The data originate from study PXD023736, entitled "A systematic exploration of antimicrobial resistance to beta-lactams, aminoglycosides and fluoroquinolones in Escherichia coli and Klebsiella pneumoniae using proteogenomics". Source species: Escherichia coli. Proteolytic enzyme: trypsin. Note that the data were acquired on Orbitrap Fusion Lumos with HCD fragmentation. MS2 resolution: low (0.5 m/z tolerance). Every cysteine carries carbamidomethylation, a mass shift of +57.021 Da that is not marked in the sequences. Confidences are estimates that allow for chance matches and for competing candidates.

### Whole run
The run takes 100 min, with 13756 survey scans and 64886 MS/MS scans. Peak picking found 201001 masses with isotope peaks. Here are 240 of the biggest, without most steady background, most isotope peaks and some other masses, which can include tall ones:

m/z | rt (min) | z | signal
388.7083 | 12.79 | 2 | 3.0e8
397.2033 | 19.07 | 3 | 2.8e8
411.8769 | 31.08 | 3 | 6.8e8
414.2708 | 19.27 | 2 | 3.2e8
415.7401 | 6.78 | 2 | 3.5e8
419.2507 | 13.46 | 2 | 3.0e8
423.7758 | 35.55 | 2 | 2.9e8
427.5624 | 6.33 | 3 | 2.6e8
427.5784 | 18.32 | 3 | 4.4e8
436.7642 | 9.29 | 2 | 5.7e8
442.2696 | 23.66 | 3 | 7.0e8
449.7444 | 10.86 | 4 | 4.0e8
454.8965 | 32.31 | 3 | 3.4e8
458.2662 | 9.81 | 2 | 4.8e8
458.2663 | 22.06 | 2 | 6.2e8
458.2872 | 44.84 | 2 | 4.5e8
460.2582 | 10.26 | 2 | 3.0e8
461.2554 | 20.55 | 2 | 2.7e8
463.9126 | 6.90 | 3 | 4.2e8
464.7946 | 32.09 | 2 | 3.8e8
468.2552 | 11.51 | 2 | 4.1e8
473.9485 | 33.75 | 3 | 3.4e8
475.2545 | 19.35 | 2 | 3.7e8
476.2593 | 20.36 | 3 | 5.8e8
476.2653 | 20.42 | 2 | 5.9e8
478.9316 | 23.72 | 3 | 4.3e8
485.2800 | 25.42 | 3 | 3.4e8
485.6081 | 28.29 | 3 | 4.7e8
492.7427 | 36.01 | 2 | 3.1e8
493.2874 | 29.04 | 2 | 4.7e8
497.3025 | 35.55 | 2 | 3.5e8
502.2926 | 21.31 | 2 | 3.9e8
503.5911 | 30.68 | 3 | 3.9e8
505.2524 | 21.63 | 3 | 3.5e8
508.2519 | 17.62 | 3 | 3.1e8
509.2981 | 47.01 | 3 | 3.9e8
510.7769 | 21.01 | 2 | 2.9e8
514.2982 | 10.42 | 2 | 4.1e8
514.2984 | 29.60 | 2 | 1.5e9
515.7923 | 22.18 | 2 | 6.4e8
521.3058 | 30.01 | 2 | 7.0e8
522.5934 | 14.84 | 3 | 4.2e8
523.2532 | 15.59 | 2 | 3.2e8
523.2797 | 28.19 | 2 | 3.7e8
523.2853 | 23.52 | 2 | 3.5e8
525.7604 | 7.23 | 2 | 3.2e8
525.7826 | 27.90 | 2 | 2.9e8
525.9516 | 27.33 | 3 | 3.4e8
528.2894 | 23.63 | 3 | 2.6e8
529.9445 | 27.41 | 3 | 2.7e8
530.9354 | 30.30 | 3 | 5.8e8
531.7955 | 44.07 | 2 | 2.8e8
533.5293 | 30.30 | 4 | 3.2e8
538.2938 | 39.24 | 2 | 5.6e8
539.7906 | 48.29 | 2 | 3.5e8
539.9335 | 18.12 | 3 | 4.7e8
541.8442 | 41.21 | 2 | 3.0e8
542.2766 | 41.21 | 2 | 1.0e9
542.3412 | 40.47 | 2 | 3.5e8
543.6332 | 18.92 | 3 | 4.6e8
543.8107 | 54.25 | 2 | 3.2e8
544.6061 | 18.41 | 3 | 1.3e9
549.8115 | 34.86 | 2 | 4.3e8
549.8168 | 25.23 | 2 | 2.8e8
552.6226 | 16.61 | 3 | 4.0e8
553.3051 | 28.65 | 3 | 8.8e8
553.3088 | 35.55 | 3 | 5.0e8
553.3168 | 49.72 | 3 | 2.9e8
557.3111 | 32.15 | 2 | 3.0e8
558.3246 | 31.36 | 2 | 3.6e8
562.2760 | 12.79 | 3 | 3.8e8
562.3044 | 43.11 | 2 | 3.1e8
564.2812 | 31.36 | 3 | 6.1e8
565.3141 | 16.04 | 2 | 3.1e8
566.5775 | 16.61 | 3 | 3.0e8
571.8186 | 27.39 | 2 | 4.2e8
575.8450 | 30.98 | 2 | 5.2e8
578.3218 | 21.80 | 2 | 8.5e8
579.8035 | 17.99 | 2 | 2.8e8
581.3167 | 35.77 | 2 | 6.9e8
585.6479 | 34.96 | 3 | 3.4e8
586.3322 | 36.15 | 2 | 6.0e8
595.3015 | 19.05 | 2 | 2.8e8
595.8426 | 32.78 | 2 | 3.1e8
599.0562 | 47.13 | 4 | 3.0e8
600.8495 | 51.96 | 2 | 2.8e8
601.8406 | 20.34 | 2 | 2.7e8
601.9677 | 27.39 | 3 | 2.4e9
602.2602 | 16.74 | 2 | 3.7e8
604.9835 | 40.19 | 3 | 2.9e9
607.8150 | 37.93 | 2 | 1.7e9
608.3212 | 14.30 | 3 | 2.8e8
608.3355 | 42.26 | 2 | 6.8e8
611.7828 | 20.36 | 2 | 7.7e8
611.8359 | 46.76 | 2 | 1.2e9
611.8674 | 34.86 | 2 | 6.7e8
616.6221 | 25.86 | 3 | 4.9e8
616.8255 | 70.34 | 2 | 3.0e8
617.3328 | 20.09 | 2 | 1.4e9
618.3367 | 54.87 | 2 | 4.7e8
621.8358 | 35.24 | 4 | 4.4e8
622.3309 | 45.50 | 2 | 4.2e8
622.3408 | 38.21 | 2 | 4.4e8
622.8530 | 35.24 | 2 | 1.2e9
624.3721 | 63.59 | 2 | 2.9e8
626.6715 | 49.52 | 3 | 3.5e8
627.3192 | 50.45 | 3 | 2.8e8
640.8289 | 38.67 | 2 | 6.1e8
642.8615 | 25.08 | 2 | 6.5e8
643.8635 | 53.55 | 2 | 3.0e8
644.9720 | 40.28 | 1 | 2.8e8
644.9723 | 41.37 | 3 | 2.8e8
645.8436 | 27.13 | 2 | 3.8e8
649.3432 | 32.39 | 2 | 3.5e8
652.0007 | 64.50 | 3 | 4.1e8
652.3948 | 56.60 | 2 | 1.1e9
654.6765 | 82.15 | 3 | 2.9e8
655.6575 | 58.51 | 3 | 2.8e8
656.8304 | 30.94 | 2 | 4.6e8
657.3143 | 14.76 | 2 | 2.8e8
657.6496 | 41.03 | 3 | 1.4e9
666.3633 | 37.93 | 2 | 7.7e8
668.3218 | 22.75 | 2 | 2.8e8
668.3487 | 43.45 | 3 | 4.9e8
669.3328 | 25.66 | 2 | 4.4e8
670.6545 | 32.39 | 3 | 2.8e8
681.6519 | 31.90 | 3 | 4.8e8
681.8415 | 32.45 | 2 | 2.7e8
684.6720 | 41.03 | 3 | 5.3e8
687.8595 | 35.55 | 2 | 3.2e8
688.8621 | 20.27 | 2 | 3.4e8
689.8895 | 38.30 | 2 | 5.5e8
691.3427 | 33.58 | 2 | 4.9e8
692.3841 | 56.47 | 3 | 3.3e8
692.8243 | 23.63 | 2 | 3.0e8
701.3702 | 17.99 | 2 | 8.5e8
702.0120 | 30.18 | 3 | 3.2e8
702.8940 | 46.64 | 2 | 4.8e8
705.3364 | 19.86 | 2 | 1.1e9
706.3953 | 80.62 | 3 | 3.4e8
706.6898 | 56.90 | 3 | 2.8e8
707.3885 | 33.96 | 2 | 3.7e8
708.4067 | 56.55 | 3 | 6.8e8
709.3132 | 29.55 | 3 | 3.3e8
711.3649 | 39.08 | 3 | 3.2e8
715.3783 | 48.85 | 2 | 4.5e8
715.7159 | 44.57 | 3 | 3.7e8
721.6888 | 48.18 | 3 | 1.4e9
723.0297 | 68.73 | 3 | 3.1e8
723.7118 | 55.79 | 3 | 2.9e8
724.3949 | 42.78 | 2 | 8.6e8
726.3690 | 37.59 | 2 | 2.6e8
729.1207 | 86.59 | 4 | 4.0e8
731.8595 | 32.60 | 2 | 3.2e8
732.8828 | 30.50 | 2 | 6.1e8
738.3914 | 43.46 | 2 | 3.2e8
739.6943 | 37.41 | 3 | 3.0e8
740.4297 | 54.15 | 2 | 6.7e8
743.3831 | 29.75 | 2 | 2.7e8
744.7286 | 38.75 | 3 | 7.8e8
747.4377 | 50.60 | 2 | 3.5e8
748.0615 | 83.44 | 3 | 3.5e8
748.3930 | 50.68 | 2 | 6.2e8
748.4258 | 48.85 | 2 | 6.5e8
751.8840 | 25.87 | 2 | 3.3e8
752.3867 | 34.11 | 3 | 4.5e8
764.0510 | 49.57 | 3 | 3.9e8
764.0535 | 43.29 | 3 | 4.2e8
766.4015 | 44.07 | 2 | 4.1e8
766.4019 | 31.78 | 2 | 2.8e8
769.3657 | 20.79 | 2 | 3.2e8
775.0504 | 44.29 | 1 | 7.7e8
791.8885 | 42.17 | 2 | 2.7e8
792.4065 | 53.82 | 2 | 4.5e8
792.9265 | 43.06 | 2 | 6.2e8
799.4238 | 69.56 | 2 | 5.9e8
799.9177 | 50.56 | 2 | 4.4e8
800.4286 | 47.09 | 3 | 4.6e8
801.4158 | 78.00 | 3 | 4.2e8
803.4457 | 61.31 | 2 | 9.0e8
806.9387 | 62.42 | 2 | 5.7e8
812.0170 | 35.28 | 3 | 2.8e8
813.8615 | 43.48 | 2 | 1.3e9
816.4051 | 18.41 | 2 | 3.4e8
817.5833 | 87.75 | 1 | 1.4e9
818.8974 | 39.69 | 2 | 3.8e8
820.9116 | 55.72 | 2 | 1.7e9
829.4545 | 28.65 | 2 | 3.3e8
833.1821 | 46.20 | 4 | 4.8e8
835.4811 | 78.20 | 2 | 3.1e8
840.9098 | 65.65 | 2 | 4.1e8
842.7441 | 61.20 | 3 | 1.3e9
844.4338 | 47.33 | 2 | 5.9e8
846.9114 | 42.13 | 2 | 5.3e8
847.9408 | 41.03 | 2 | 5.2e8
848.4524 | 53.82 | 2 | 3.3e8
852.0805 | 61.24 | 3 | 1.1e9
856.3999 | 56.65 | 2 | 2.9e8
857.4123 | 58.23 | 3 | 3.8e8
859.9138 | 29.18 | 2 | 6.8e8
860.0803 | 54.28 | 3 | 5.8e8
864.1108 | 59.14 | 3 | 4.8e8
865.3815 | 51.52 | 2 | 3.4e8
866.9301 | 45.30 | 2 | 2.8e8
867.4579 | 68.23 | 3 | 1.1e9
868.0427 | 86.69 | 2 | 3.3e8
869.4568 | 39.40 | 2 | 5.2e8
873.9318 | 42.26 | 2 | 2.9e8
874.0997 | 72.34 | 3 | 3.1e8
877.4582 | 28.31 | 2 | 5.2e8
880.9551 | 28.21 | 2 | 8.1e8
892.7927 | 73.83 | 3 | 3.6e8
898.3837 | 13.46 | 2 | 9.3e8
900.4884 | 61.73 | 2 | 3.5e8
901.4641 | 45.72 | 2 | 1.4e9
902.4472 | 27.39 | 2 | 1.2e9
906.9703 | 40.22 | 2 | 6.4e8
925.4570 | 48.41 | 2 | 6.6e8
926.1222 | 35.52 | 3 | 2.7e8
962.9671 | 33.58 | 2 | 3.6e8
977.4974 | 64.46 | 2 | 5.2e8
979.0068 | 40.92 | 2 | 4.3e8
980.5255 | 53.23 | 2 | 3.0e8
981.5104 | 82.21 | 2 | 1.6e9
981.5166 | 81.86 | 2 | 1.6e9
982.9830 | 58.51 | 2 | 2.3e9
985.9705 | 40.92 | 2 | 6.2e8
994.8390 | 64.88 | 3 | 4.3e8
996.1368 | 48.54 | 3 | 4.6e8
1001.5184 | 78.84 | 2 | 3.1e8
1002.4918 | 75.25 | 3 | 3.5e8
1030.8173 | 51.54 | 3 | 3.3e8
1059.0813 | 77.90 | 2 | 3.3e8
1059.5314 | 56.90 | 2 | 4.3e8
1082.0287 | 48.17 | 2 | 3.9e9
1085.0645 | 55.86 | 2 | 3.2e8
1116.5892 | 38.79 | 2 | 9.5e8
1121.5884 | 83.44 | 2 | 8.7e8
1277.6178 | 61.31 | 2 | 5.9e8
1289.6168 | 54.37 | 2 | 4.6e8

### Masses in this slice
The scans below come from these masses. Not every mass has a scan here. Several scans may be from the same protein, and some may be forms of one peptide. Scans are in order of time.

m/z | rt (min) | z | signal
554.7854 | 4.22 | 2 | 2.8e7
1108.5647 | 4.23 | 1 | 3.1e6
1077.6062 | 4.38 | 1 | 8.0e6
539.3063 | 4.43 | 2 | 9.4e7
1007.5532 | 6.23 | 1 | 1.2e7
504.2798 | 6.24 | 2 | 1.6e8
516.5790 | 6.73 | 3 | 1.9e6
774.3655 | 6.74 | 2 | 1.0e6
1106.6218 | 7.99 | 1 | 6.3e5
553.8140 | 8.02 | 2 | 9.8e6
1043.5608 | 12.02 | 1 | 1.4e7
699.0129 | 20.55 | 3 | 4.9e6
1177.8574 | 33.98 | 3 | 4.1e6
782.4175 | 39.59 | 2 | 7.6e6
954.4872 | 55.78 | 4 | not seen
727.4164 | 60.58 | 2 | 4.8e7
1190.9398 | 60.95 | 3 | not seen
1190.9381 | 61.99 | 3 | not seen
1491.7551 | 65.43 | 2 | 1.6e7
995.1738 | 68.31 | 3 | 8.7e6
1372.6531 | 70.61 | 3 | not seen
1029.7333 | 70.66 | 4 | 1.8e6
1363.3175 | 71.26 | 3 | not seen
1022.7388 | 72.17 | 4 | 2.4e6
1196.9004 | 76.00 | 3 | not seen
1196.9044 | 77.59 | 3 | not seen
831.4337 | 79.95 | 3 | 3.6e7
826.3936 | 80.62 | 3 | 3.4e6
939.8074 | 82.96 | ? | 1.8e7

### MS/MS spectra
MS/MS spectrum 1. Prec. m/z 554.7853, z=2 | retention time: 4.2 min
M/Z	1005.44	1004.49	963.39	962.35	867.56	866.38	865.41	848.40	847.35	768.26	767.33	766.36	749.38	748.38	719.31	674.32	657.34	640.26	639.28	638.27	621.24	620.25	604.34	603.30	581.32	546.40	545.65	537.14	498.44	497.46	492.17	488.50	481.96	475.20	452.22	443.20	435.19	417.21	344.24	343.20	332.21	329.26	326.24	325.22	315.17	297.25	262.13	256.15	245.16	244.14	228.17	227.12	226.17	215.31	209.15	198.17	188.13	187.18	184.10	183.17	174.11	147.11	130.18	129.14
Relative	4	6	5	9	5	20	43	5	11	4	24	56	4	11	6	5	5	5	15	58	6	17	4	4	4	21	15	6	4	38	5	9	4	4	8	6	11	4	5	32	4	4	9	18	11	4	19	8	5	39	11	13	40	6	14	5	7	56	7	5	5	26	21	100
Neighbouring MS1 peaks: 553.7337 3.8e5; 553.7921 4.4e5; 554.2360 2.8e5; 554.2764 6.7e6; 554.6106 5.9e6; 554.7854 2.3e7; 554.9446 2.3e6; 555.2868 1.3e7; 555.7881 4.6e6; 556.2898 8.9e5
Ions assigned: 147.11 is y1 | 262.13 is y2 | 452.22 is y3 | 581.32 is y4 | 638.27 is y5 | 766.36 is y6 | 865.41 is y7 | 497.46 is y8^2 | 244.14 is b2 | 343.20 is b3 | 657.34 is b6 | 847.35 is b7 | 962.35 is b8 | 129.14 is y1-H2O | 435.19 is y3-NH3 | 620.25 is y5-H2O | 748.38 is y6-H2O | 488.50 is y8-H2O^2 | 226.17 is b2-H2O | 325.22 is b3-H2O | 315.17 is a3 | 545.65 is precursor-H2O^2 | 639.28 is y5 M+1 | 767.33 is y6 M+1 | 866.38 is y7 M+1 | 963.39 is b8 M+1
Assignment: DKVKGEW[Trp->Kynurenin]DK 90%
Protein: Acid stress chaperone HdeA (hdeA, P0AET0)

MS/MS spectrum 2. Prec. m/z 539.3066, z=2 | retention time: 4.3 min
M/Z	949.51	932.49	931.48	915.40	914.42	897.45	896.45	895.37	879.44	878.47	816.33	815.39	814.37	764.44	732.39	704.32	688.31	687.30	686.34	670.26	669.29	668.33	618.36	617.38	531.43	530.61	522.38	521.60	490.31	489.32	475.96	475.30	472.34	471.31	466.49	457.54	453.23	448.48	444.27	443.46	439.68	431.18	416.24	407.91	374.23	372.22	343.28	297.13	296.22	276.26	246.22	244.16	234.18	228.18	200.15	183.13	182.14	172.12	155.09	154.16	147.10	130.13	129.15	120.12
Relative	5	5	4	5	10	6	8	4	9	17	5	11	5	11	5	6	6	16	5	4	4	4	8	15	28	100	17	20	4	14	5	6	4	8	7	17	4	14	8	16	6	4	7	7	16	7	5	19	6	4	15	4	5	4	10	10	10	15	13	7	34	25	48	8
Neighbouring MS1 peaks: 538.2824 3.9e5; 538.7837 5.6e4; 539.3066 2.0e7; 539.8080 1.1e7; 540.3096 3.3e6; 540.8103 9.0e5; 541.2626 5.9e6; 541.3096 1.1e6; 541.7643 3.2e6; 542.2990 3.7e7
Ions assigned: 147.10 is y1 | 246.22 is y2 | 374.23 is y3 | 489.32 is y4 | 617.38 is y5 | 764.44 is y6 | 878.47 is y7 | 949.51 is y8 | 475.30 is y8^2 | 200.15 is b2 | 704.32 is b6 | 129.15 is y1-H2O | 228.18 is y2-H2O | 471.31 is y4-H2O | 932.49 is y8-NH3 | 182.14 is b2-H2O | 296.22 is b3-H2O | 297.13 is b3-NH3 | 686.34 is b6-H2O | 687.30 is b6-NH3 | 814.37 is b7-H2O | 815.39 is b7-NH3 | 914.42 is b8-NH3 | 172.12 is a2 | 530.61 is precursor-H2O^2 | 120.12 is immonium F | 490.31 is y4 M+1 | 618.36 is y5 M+1 | 688.31 is b6-NH3 M+1 | 816.33 is b7-NH3 M+1 | 879.44 is y7 M+1 | 915.40 is b8-NH3 M+1
Assignment: QANFKDKVK 99%
Protein: Acid stress chaperone HdeA (hdeA, P0AET0)

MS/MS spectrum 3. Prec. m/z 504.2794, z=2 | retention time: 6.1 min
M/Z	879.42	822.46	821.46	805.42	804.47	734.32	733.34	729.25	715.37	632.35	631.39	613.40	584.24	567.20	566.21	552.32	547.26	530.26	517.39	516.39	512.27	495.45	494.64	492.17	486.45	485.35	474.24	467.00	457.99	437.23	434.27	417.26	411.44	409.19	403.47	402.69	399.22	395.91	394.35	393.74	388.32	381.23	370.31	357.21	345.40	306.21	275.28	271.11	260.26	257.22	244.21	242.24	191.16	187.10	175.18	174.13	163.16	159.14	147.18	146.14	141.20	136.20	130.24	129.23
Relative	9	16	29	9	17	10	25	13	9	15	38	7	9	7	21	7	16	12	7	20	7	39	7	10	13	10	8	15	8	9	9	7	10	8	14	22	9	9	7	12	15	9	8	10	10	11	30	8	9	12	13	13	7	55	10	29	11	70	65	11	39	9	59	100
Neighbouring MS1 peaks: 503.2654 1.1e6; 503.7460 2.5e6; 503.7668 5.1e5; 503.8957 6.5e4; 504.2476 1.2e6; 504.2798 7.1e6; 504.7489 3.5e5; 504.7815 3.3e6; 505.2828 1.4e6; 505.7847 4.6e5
Ions assigned: 147.18 is y1 | 275.28 is y2 | 388.32 is y3 | 516.39 is y4 | 631.39 is y5 | 821.46 is y6 | 411.44 is y6^2 | 187.10 is b2 | 492.17 is b4 | 733.34 is b6 | 257.22 is y2-H2O | 370.31 is y3-H2O | 613.40 is y5-H2O | 804.47 is y6-NH3 | 474.24 is b4-H2O | 715.37 is b6-H2O | 159.14 is a2 | 495.45 is precursor-H2O^2 | 517.39 is y4 M+1 | 632.35 is y5 M+1 | 734.32 is b6 M+1 | 805.42 is y6-NH3 M+1 | 822.46 is y6 M+1
Assignment: GEW[Trp->Kynurenin]DKIKK 90%
Protein: Acid stress chaperone HdeA (hdeA, P0AET0)

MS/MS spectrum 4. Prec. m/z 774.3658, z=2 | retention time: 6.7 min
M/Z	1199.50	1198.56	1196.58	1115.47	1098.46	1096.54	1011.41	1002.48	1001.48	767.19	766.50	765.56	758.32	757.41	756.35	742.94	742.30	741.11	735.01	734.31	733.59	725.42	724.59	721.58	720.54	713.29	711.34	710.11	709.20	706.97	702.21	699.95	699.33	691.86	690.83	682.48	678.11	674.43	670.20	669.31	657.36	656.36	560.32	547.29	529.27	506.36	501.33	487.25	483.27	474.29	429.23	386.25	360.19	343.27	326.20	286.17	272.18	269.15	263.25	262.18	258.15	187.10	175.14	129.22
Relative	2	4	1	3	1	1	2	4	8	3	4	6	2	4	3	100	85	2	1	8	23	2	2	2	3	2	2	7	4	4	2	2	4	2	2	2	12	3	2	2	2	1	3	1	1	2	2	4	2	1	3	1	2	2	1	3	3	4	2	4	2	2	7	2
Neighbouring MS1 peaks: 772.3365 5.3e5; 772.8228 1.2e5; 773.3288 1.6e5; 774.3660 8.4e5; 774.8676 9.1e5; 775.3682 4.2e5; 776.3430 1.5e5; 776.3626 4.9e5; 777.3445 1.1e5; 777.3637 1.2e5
Ions assigned: 175.14 is y1 | 360.19 is y3 | 560.32 is y5 | 674.43 is y6 | 1001.48 is y9 | 501.33 is y9^2 | 1115.47 is y10 | 710.11 is y12^2 | 286.17 is b2 | 272.18 is y2-NH3 | 757.41 is y7-H2O | 269.15 is b2-NH3 | 756.35 is b6-NH3 | 258.15 is a2 | 765.56 is precursor-H2O^2 | 1002.48 is y9 M+1
Assignment: ERM[Oxidation]NPETNSIANR 99%
Protein: NADH-quinone oxidoreductase subunit A (nuoA, P0AFC5)

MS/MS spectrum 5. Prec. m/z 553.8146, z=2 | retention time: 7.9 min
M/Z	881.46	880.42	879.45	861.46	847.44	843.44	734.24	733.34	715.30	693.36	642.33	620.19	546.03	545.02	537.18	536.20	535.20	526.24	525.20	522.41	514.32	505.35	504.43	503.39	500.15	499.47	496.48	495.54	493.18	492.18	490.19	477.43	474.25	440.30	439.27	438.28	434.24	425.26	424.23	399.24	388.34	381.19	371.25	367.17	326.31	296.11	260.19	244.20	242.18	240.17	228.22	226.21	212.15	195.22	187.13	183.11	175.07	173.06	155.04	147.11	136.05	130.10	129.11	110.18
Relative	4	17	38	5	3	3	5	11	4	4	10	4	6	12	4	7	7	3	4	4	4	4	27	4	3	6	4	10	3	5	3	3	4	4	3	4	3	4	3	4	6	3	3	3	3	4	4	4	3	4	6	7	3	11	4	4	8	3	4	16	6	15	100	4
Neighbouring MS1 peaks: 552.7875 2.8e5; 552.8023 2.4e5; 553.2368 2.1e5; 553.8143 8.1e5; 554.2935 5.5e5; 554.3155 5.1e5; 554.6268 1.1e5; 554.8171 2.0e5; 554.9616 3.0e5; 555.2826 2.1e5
Ions assigned: 147.11 is y1 | 260.19 is y2 | 388.34 is y3 | 503.39 is y4 | 693.36 is y5 | 879.45 is y7 | 504.43 is y8^2 | 228.22 is b2 | 847.44 is b7 | 129.11 is y1-H2O | 242.18 is y2-H2O | 371.25 is y3-NH3 | 861.46 is y7-H2O | 495.54 is y8-H2O^2 | 545.02 is precursor-H2O^2 | 880.42 is y7 M+1
Assignment: VKGEW[Trp->Kynurenin]DKIK 90%
Protein: Acid stress chaperone HdeA (hdeA, P0AET0)

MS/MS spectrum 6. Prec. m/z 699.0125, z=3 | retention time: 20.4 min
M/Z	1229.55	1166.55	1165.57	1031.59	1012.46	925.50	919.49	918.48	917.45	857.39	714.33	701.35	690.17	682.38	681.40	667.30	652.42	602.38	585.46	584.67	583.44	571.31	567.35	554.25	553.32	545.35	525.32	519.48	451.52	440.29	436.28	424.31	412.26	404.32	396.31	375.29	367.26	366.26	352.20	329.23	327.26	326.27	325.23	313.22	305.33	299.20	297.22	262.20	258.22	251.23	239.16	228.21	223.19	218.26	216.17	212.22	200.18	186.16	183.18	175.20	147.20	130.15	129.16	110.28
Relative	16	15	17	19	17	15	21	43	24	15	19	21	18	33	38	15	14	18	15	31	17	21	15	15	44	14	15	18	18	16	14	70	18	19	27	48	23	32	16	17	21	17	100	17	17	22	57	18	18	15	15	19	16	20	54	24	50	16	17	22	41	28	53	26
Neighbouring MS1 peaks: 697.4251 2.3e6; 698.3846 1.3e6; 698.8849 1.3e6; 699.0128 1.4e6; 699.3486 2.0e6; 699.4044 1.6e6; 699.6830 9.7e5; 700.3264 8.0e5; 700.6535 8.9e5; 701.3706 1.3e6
Ions assigned: 147.20 is y1 | 218.26 is y2 | 305.33 is y3 | 404.32 is y4 | 519.48 is y5 | 216.17 is b2 | 329.23 is b3 | 567.35 is b5 | 129.16 is y1-H2O | 200.18 is y2-H2O | 412.26 is b4-H2O | 918.48 is b9-H2O | 652.42 is a6
Assignment: SQLTHINAAGEAHM[Oxidation]VDVSAK 90%
Protein: Cyclic pyranopterin monophosphate synthase (moaC, P0A740)

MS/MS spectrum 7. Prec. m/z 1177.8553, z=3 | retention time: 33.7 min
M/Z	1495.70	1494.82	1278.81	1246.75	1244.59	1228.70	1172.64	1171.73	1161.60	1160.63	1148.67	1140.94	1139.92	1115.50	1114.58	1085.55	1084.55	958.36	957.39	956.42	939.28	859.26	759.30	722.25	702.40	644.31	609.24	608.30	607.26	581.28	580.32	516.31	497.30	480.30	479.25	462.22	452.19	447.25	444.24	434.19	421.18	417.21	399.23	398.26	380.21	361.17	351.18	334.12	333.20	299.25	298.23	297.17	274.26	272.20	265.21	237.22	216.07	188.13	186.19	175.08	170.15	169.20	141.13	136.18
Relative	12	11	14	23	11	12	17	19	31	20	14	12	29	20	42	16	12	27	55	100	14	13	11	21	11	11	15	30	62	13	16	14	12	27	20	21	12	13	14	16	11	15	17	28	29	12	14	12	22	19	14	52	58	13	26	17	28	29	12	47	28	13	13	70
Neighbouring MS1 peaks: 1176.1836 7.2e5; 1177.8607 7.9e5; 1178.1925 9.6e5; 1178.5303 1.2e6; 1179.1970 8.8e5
Ions assigned: 175.08 is y1 | 447.25 is y4 | 607.26 is y5 | 722.25 is y6 | 859.26 is y7 | 956.42 is y8 | 1084.55 is y9 | 1244.59 is y10 | 1085.55 is y18^2 | 1171.73 is y20^2 | 1278.81 is y22^2 | 1139.92 is y30^3 | 216.07 is b3 | 480.30 is b5 | 361.17 is b4-H2O | 462.22 is b5-H2O | 759.30 is b8-NH3 | 188.13 is a3 | 351.18 is a4 | 452.19 is a5 | 136.18 is immonium Y | 608.30 is y5 M+1 | 957.39 is y8 M+1
Assignment: GGTYTPAQTVTLGDETYQVM[Oxidation]SACKPHDCGSQR 90%
Protein: Inhibitor of vertebrate lysozyme (ivy, P0AD60)

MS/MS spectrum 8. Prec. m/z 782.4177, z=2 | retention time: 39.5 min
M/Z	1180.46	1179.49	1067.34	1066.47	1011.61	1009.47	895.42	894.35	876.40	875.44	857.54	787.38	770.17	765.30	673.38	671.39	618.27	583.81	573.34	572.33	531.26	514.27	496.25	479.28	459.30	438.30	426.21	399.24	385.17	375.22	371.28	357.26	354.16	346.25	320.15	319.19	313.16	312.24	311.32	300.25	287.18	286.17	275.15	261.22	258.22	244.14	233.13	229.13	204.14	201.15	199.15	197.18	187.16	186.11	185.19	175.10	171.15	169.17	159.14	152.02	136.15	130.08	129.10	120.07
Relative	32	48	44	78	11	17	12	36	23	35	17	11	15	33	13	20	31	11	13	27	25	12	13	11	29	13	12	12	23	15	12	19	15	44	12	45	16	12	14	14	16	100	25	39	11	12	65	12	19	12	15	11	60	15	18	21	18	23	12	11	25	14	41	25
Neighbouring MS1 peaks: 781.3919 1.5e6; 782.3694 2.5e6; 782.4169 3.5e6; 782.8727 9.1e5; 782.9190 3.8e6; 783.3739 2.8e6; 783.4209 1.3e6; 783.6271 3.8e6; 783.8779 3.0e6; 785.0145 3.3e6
Ions assigned: 204.14 is y2 | 275.15 is y3 | 346.25 is y4 | 459.30 is y5 | 572.33 is y6 | 671.39 is y7 | 857.54 is y9 | 261.22 is b2 | 375.22 is b3 | 129.10 is y1-H2O | 187.16 is y2-NH3 | 357.26 is b3-H2O | 875.44 is b8-H2O | 120.07 is a1 | 233.13 is a2 | 573.34 is y6 M+1
Assignment: M[Oxidation]LNNAM[Oxidation]SVVILAAGK 99%
Protein: Bifunctional protein GlmU (glmU, P0ACC8)

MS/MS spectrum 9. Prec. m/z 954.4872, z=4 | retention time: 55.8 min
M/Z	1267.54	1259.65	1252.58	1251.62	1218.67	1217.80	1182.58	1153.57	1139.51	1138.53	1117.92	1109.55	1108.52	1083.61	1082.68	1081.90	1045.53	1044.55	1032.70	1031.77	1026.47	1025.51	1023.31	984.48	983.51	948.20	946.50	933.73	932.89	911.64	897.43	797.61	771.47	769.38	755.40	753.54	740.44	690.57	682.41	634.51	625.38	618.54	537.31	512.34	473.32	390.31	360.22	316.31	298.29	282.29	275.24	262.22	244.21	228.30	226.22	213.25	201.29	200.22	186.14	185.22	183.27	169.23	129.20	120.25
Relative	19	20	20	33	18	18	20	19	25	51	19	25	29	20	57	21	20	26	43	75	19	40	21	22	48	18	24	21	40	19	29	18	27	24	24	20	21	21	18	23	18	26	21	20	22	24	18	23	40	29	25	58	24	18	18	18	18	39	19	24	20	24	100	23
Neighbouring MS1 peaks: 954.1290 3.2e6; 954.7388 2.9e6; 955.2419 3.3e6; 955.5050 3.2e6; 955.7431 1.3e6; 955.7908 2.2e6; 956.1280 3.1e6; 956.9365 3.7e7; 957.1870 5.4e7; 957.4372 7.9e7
Ions assigned: 262.22 is y2 | 390.31 is y3 | 537.31 is y4 | 1031.77 is y18^2 | 1217.80 is y22^2 | 911.64 is y25^3 | 244.21 is b2 | 755.40 is b7 | 983.51 is b9 | 1267.54 is b12 | 634.51 is b12^2 | 129.20 is y1-H2O | 226.22 is b2-H2O | 1182.58 is y21^2 or a11 | 120.25 is immonium F | 984.48 is b9 M+1
Assignment: DKPEDAVLDVQGIATVTPAIVQACTQDKQANFKDK isolated at M+1 45% or DKPEDAVLDVQGIATVTPAIVQACTQDKQAN[Deamidated]FKDK 20% or DKPEDAVLDVQGIATVTPAIVQACTQ[Deamidated]DKQANFKDK 5% or DKPEDAVLDVQGIATVTPAIVQACTQDKQ[Deamidated]ANFKDK 5%
Protein: Acid stress chaperone HdeA (hdeA, P0AET0), if the peptide is right

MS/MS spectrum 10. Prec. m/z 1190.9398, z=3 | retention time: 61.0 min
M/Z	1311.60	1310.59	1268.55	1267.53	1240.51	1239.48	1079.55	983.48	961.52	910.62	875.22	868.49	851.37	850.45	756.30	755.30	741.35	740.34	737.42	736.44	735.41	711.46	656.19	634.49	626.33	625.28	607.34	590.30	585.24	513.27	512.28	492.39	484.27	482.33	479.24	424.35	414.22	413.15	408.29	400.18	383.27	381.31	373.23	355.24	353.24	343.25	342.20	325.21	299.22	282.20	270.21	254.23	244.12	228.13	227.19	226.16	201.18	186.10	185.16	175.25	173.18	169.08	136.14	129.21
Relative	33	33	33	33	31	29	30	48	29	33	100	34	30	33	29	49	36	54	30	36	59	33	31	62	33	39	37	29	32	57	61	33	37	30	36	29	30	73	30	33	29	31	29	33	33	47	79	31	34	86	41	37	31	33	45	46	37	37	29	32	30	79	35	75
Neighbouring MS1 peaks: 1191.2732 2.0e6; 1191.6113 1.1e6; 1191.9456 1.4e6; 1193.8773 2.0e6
Ions assigned: 408.29 is y3 | 479.24 is y4 | 607.34 is y5 | 735.41 is y6 | 850.45 is y7 | 1079.55 is y9 | 1239.48 is y10 | 1310.59 is y11 | 244.12 is b2 | 585.24 is b5 | 656.19 is b6 | 755.30 is b7 | 868.49 is b8 | 983.48 is b9 | 492.39 is b9^2 | 1267.53 is b12 | 634.49 is b12^2 | 590.30 is y5-NH3 | 226.16 is b2-H2O | 736.44 is y6 M+1 | 756.30 is b7 M+1 | 1268.55 is b12 M+1 | 1311.60 is y11 M+1
Assignment: DKPEDAVLDVQGIATVTPAIVQACTQDKQANFK 90%
Protein: Acid stress chaperone HdeA (hdeA, P0AET0)

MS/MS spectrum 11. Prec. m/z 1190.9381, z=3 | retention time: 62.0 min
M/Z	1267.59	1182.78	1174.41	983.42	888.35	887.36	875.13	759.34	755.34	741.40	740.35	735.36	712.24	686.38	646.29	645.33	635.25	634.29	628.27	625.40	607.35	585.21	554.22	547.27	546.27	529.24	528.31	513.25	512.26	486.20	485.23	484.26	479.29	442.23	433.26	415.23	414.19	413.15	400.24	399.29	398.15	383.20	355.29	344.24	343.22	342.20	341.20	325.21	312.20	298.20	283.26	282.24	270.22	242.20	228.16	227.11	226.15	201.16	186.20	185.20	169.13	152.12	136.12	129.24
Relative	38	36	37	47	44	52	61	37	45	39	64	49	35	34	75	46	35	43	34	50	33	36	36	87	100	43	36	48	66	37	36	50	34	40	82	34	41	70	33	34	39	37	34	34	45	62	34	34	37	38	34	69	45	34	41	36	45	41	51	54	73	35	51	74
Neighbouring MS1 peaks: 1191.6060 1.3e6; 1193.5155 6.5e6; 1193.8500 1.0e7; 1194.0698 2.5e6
The same precursor as scan 10. Recurring here: that scan's b5, b7, b9, b12, b12^2, y4, y5 and y6.
Ions assigned: 479.29 is y4 | 607.35 is y5 | 735.36 is y6 | 341.20 is b3 | 585.21 is b5 | 755.34 is b7 | 983.42 is b9 | 1267.59 is b12 | 634.29 is b12^2
Assignment: DKPEDAVLDVQGIATVTPAIVQACTQDKQANFK 85% or PEDAVLDVQGIATVTPAIVQACTQDKQANFKDK 5%
More than one peptide fits the precursor and some of the fragments.
Protein: Acid stress chaperone HdeA (hdeA, P0AET0)

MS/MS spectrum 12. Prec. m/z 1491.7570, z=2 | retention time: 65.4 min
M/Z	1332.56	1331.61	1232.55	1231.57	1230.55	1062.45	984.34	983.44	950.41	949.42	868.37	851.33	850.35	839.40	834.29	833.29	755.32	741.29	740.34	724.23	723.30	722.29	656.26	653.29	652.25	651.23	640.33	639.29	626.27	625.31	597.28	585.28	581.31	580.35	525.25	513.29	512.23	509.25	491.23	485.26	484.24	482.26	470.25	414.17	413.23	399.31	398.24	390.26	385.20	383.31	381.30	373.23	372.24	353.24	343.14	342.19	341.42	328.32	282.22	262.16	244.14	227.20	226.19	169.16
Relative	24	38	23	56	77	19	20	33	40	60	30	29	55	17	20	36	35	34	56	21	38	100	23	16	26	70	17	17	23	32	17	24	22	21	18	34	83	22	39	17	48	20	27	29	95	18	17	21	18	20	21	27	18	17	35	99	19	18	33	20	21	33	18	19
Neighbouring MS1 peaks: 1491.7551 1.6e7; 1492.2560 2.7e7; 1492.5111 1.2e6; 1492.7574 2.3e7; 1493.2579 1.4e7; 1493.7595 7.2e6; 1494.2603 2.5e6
Relative to scan 11, this peptide measures about 588.29 Da lighter. The peaks in common include that scan's b5, b7 and b9.
Ions assigned: 262.16 is y2 | 390.26 is y3 | 491.23 is y4 | 651.23 is y5 | 722.29 is y6 | 850.35 is y7 | 949.42 is y8 | 1062.45 is y9 | 1230.55 is y11 | 1331.61 is y12 | 244.14 is b2 | 470.25 is b4 | 585.28 is b5 | 656.26 is b6 | 755.32 is b7 | 868.37 is b8 | 983.44 is b9 | 372.24 is y3-H2O | 373.23 is y3-NH3 | 833.29 is y7-NH3 | 226.19 is b2-H2O | 639.29 is b6-NH3 | 652.25 is y5 M+1 | 723.30 is y6 M+1 | 834.29 is y7-NH3 M+1 | 950.41 is y8 M+1 | 984.34 is b9 M+1 | 1231.57 is y11 M+1 | 1332.56 is y12 M+1
Assignment: DKPEDAVLDVQGIATVTPAIVQACTQDK 99%
Protein: Acid stress chaperone HdeA (hdeA, P0AET0)

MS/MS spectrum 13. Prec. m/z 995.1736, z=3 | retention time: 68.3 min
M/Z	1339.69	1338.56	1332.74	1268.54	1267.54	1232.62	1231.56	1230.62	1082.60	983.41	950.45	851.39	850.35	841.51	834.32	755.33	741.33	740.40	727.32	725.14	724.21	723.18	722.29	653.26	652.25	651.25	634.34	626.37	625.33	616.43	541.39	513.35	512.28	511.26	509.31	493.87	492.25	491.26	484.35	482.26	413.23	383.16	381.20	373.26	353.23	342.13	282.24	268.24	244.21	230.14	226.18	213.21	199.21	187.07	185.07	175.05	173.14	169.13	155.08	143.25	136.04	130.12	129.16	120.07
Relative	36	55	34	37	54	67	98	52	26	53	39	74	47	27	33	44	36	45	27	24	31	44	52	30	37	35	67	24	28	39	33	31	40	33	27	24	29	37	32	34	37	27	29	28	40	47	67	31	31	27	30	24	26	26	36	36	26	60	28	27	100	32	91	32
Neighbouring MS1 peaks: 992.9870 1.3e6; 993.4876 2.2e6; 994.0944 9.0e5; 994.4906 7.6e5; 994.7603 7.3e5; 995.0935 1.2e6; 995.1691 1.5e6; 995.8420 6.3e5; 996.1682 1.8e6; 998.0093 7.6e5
Against scan 12, this peptide measures about 1.00 Da heavier. The peaks in common include that scan's b2, b7, b9, y4, y5 and y6.
Ions assigned: 491.26 is y4 | 651.25 is y5 | 722.29 is y6 | 851.39 is y7 | 950.45 is y8 | 1231.56 is y11 | 616.43 is y11^2 | 1332.74 is y12 | 244.21 is b2 | 755.33 is b7 | 983.41 is b9 | 1082.60 is b10 | 1267.54 is b12 | 634.34 is b12^2 | 226.18 is b2-H2O | 625.33 is b12-H2O^2 | 727.32 is a7 | 1232.62 is y11 M+1 | 1268.54 is b12 M+1
Assignment: DKPEDAVLDVQGIATVTPAIVQ[Deamidated]ACTQDK 60% or DKPEDAVLDVQGIATVTPAIVQACTQ[Deamidated]DK 25%
Positional isomers that this scan does not fully resolve.
Protein: Acid stress chaperone HdeA (hdeA, P0AET0)

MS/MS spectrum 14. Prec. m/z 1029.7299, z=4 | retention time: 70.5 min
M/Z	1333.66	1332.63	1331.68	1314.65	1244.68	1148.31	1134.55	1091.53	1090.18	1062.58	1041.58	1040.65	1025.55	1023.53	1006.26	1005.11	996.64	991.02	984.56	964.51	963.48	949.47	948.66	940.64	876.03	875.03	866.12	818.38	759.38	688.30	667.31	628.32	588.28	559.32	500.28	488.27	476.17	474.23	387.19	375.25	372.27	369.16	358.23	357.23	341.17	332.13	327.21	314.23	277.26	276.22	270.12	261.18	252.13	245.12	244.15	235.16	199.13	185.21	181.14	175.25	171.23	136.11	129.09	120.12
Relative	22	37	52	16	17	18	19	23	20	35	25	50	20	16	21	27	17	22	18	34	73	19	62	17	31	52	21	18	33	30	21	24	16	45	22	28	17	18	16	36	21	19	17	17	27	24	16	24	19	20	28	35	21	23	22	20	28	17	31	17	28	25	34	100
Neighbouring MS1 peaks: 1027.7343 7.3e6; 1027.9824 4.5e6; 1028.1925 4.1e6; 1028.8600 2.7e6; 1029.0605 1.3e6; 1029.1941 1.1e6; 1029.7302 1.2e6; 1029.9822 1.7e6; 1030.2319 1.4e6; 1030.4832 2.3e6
Ions assigned: 261.18 is y2 | 375.25 is y3 | 488.27 is y4 | 559.32 is y5 | 688.30 is y6 | 759.38 is y7 | 963.48 is y9 | 1062.58 is y10 | 1331.68 is y13 | 372.27 is b4 | 500.28 is b5 | 628.32 is b6 | 1025.55 is b10 | 875.03 is b15^2 | 948.66 is b16^2 | 1005.11 is b17^2 | 1040.65 is b18^2 | 1090.18 is b19^2 | 129.09 is y1-H2O | 244.15 is y2-NH3 | 357.23 is y3-H2O | 1314.65 is y13-NH3 | 120.12 is immonium F | 964.51 is y9 M+1 | 1332.63 is y13 M+1
Assignment: AADNKKPVNSW[Dioxidation]TCEDFLAVDESFQPTAVGFAEALNNK 80%
Protein: Acid stress chaperone HdeA (hdeA, P0AET0), if the peptide is right

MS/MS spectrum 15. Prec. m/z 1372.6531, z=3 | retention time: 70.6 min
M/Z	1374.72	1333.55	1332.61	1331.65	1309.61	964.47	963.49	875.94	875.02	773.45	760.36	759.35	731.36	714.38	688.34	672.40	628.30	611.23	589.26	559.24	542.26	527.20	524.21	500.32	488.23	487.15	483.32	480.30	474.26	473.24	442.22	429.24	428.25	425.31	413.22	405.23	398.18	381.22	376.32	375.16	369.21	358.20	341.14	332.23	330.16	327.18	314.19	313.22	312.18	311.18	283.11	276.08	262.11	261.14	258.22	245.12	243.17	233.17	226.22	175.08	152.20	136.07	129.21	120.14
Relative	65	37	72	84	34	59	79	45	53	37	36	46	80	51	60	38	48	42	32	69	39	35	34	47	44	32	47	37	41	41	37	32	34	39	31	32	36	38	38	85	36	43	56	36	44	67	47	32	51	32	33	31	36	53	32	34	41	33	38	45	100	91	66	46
Ions assigned: 261.14 is y2 | 375.16 is y3 | 488.23 is y4 | 559.24 is y5 | 688.34 is y6 | 759.35 is y7 | 963.49 is y9 | 1331.65 is y13 | 628.30 is b6 | 875.02 is b15^2 | 120.14 is immonium F | 964.47 is y9 M+1 | 1332.61 is y13 M+1
Assignment: AADNKKPVNSW[Dioxidation]TCEDFLAVDESFQPTAVGFAEALNNK 35%
Protein: Acid stress chaperone HdeA (hdeA, P0AET0), if the peptide is right

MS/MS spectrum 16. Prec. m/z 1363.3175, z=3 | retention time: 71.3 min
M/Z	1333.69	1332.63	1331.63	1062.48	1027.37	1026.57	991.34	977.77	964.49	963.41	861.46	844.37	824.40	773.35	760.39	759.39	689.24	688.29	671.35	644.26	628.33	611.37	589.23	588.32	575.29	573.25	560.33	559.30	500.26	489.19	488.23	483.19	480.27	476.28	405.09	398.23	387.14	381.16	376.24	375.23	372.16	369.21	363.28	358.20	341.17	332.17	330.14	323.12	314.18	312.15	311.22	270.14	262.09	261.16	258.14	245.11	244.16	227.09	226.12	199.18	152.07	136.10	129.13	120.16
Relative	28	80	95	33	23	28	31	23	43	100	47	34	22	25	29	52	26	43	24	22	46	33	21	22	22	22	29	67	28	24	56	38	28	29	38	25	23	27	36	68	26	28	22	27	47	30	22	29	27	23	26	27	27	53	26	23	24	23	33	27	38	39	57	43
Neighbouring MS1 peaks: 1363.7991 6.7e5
Ions assigned: 261.16 is y2 | 375.23 is y3 | 488.23 is y4 | 559.30 is y5 | 688.29 is y6 | 759.39 is y7 | 963.41 is y9 | 1062.48 is y10 | 1331.63 is y13 | 258.14 is b3 | 372.16 is b4 | 500.26 is b5 | 628.33 is b6 | 363.28 is b7^2 | 824.40 is b8 | 1026.57 is b18^2 | 129.13 is y1-H2O | 358.20 is y3-NH3 | 671.35 is y6-NH3 | 483.19 is b5-NH3 | 120.16 is immonium F | 489.19 is y4 M+1 | 560.33 is y5 M+1 | 760.39 is y7 M+1 | 964.49 is y9 M+1 | 1332.63 is y13 M+1
Assignment: AADNKKPVNSW[Trp->Kynurenin]TCEDFLAVDESFQPTAVGFAEALNNK 35%
Protein: Acid stress chaperone HdeA (hdeA, P0AET0), if the peptide is right

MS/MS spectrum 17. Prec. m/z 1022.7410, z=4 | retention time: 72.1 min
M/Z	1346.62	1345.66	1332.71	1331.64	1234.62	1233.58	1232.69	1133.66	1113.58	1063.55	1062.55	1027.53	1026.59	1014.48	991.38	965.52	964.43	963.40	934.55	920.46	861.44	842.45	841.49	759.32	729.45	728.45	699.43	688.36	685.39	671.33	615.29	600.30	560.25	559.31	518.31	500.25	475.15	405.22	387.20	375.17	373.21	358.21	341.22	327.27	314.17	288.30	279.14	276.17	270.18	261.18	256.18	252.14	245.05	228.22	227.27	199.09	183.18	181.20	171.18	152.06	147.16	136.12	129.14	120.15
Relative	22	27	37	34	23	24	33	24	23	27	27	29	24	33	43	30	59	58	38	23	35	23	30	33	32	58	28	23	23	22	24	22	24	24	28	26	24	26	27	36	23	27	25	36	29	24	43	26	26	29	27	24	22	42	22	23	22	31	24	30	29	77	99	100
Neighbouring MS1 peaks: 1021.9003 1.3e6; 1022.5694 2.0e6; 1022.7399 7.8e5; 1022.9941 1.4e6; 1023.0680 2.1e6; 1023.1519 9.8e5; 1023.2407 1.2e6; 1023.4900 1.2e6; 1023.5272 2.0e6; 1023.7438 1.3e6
Ions assigned: 147.16 is y1 | 261.18 is y2 | 375.17 is y3 | 559.31 is y5 | 688.36 is y6 | 759.32 is y7 | 963.40 is y9 | 1062.55 is y10 | 1331.64 is y13 | 500.25 is b5 | 934.55 is b16^2 | 991.38 is b17^2 | 1026.59 is b18^2 | 129.14 is y1-H2O | 358.21 is y3-NH3 | 671.33 is y6-NH3 | 920.46 is b9-H2O | 600.30 is a6 | 1133.66 is y11 or b20^2 | 120.15 is immonium F
Assignment: AADNKKPVNSW[Trp->Kynurenin]TCEDFLAVDESFQPTAVGFAEALNNK 30%
Protein: Acid stress chaperone HdeA (hdeA, P0AET0), if the peptide is right

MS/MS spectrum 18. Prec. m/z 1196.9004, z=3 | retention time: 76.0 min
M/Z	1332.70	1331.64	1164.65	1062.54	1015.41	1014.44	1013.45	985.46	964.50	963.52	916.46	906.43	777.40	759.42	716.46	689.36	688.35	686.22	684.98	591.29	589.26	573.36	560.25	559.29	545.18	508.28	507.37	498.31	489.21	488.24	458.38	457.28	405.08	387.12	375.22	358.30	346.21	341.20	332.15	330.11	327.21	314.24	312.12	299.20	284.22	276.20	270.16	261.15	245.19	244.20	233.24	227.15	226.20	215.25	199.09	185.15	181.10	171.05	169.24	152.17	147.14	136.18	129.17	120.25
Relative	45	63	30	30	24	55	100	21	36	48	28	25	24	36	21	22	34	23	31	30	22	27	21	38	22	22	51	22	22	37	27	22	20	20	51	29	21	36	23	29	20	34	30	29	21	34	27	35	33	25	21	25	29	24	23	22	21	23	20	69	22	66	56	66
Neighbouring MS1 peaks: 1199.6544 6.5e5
Ions assigned: 147.14 is y1 | 261.15 is y2 | 375.22 is y3 | 488.24 is y4 | 559.29 is y5 | 688.35 is y6 | 759.42 is y7 | 906.43 is y8 | 963.52 is y9 | 1062.54 is y10 | 1331.64 is y13 | 226.20 is b2 | 716.46 is b6 | 684.98 is b11^2 | 129.17 is y1-H2O | 244.20 is y2-NH3 | 498.31 is a5 | 120.25 is immonium F | 964.50 is y9 M+1 | 1332.70 is y13 M+1
Assignment: KPVNSW[Trp->Kynurenin]TCEDFLAVDESFQPTAVGFAEALNNK 35%
Protein: Acid stress chaperone HdeA (hdeA, P0AET0), if the peptide is right

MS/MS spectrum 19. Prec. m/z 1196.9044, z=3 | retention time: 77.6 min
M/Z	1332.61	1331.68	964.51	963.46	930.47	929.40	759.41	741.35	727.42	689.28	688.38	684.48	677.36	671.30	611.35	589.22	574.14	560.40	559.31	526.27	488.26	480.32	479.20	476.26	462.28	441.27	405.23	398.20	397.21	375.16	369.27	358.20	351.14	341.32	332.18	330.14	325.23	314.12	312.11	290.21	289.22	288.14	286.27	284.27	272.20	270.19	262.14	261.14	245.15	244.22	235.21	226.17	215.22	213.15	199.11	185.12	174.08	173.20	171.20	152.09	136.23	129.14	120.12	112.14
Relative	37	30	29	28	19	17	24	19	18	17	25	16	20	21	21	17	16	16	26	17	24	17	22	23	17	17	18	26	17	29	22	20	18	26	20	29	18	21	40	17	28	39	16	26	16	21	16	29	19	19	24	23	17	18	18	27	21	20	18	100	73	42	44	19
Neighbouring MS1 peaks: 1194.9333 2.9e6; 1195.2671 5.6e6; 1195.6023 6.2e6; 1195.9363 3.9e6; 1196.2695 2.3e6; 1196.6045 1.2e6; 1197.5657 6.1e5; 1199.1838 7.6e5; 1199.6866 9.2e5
Ions assigned: 261.14 is y2 | 375.16 is y3 | 488.26 is y4 | 559.31 is y5 | 688.38 is y6 | 759.41 is y7 | 963.46 is y9 | 1331.68 is y13 | 226.17 is b2 | 325.23 is b3 | 526.27 is b5 | 611.35 is b10^2 | 129.14 is y1-H2O | 358.20 is y3-NH3 | 671.30 is y6-NH3 | 741.35 is y7-H2O or b12^2 | 120.12 is immonium F
Assignment: KPVNSW[Trp->Kynurenin]TCEDFLAVDESFQPTAVGFAEALNNK 30%
Protein: Acid stress chaperone HdeA (hdeA, P0AET0), if the peptide is right

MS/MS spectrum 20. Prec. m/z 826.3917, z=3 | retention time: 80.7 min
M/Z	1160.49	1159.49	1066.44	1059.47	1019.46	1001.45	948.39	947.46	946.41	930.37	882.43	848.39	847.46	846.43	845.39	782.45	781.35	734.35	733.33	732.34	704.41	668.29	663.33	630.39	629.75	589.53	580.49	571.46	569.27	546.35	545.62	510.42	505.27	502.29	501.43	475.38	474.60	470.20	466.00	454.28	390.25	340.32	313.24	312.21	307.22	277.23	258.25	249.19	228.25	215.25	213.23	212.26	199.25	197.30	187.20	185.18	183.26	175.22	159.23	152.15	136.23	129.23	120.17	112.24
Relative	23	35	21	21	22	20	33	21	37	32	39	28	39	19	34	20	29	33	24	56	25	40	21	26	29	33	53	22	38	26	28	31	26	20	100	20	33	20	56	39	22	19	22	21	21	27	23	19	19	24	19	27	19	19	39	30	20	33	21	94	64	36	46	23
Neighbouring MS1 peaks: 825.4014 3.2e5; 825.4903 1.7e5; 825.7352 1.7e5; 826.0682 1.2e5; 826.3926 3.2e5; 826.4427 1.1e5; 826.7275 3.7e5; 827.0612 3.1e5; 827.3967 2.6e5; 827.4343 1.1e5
Ions assigned: 307.22 is y2 | 454.28 is y3 | 569.27 is y4 | 732.34 is y5 | 845.39 is y6 | 946.41 is y7 | 1059.47 is y8 | 159.23 is b2 | 258.25 is b3 | 663.33 is b6 | 734.35 is b7 | 847.46 is b8 | 948.39 is b9 | 1019.46 is b10 | 589.53 is b12^2 | 129.23 is y1-H2O | 1001.45 is b10-H2O | 580.49 is b12-H2O^2 | 136.23 is immonium Y | 733.33 is y5 M+1 | 846.43 is y6 M+1 | 947.46 is y7 M+1
Assignment: TGVEM[Oxidation]EALTAASVAALTIYDM[Oxidation]CK 99%
Protein: Cyclic pyranopterin monophosphate synthase (moaC, P0A740)

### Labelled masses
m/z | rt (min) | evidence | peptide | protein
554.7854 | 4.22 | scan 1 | DKVKGEW[Trp->Kynurenin]DK | hdeA
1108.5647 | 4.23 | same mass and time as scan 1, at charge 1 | DKVKGEW[Trp->Kynurenin]DK | hdeA
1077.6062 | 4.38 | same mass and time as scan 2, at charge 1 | QANFKDKVK | hdeA
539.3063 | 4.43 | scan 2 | QANFKDKVK | hdeA
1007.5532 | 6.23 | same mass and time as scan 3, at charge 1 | GEW[Trp->Kynurenin]DKIKK | hdeA
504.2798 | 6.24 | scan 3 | GEW[Trp->Kynurenin]DKIKK | hdeA
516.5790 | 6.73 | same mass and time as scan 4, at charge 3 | ERM[Oxidation]NPETNSIANR | nuoA
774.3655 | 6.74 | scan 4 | ERM[Oxidation]NPETNSIANR | nuoA
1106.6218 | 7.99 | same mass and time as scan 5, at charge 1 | VKGEW[Trp->Kynurenin]DKIK | hdeA
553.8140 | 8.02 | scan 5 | VKGEW[Trp->Kynurenin]DKIK | hdeA
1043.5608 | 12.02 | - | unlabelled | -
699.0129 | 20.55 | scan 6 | SQLTHINAAGEAHM[Oxidation]VDVSAK | moaC
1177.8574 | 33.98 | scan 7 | GGTYTPAQTVTLGDETYQVM[Oxidation]SACKPHDCGSQR | ivy
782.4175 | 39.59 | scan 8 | M[Oxidation]LNNAM[Oxidation]SVVILAAGK | glmU
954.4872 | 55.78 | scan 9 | DKPEDAVLDVQGIATVTPAIVQACTQDKQANFKDK isolated at M+1 (only a guess) | hdeA, if the peptide is right
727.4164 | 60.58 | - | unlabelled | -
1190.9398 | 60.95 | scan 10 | DKPEDAVLDVQGIATVTPAIVQACTQDKQANFK | hdeA
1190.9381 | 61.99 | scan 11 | DKPEDAVLDVQGIATVTPAIVQACTQDKQANFK | hdeA
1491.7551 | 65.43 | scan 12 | DKPEDAVLDVQGIATVTPAIVQACTQDK | hdeA
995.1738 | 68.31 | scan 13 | DKPEDAVLDVQGIATVTPAIVQ[Deamidated]ACTQDK (site uncertain) | hdeA
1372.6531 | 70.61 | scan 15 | AADNKKPVNSW[Dioxidation]TCEDFLAVDESFQPTAVGFAEALNNK (only a guess) | hdeA, if the peptide is right
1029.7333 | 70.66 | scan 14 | AADNKKPVNSW[Dioxidation]TCEDFLAVDESFQPTAVGFAEALNNK (uncertain) | hdeA, if the peptide is right
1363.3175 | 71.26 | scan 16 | AADNKKPVNSW[Trp->Kynurenin]TCEDFLAVDESFQPTAVGFAEALNNK (only a guess) | hdeA, if the peptide is right
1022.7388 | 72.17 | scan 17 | AADNKKPVNSW[Trp->Kynurenin]TCEDFLAVDESFQPTAVGFAEALNNK (only a guess) | hdeA, if the peptide is right
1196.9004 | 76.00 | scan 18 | KPVNSW[Trp->Kynurenin]TCEDFLAVDESFQPTAVGFAEALNNK (only a guess) | hdeA, if the peptide is right
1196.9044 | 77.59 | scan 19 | KPVNSW[Trp->Kynurenin]TCEDFLAVDESFQPTAVGFAEALNNK (only a guess) | hdeA, if the peptide is right
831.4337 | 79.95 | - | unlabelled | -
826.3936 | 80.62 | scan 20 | TGVEM[Oxidation]EALTAASVAALTIYDM[Oxidation]CK | moaC
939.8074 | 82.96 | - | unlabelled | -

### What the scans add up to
- Scans 1, 2, 3, 5, 10, 11, 12 and 13: 6 peptides of Acid stress chaperone HdeA (hdeA, P0AET0). These scans cover residues 64-108 of its 110 residues. Scans 9, 14, 15, 16, 17, 18 and 19 may belong here too.
- Scans 6 and 20: 2 peptides of Cyclic pyranopterin monophosphate synthase (moaC, P0A740). These scans cover residues 2-21 and 109-131 of its 161 residues.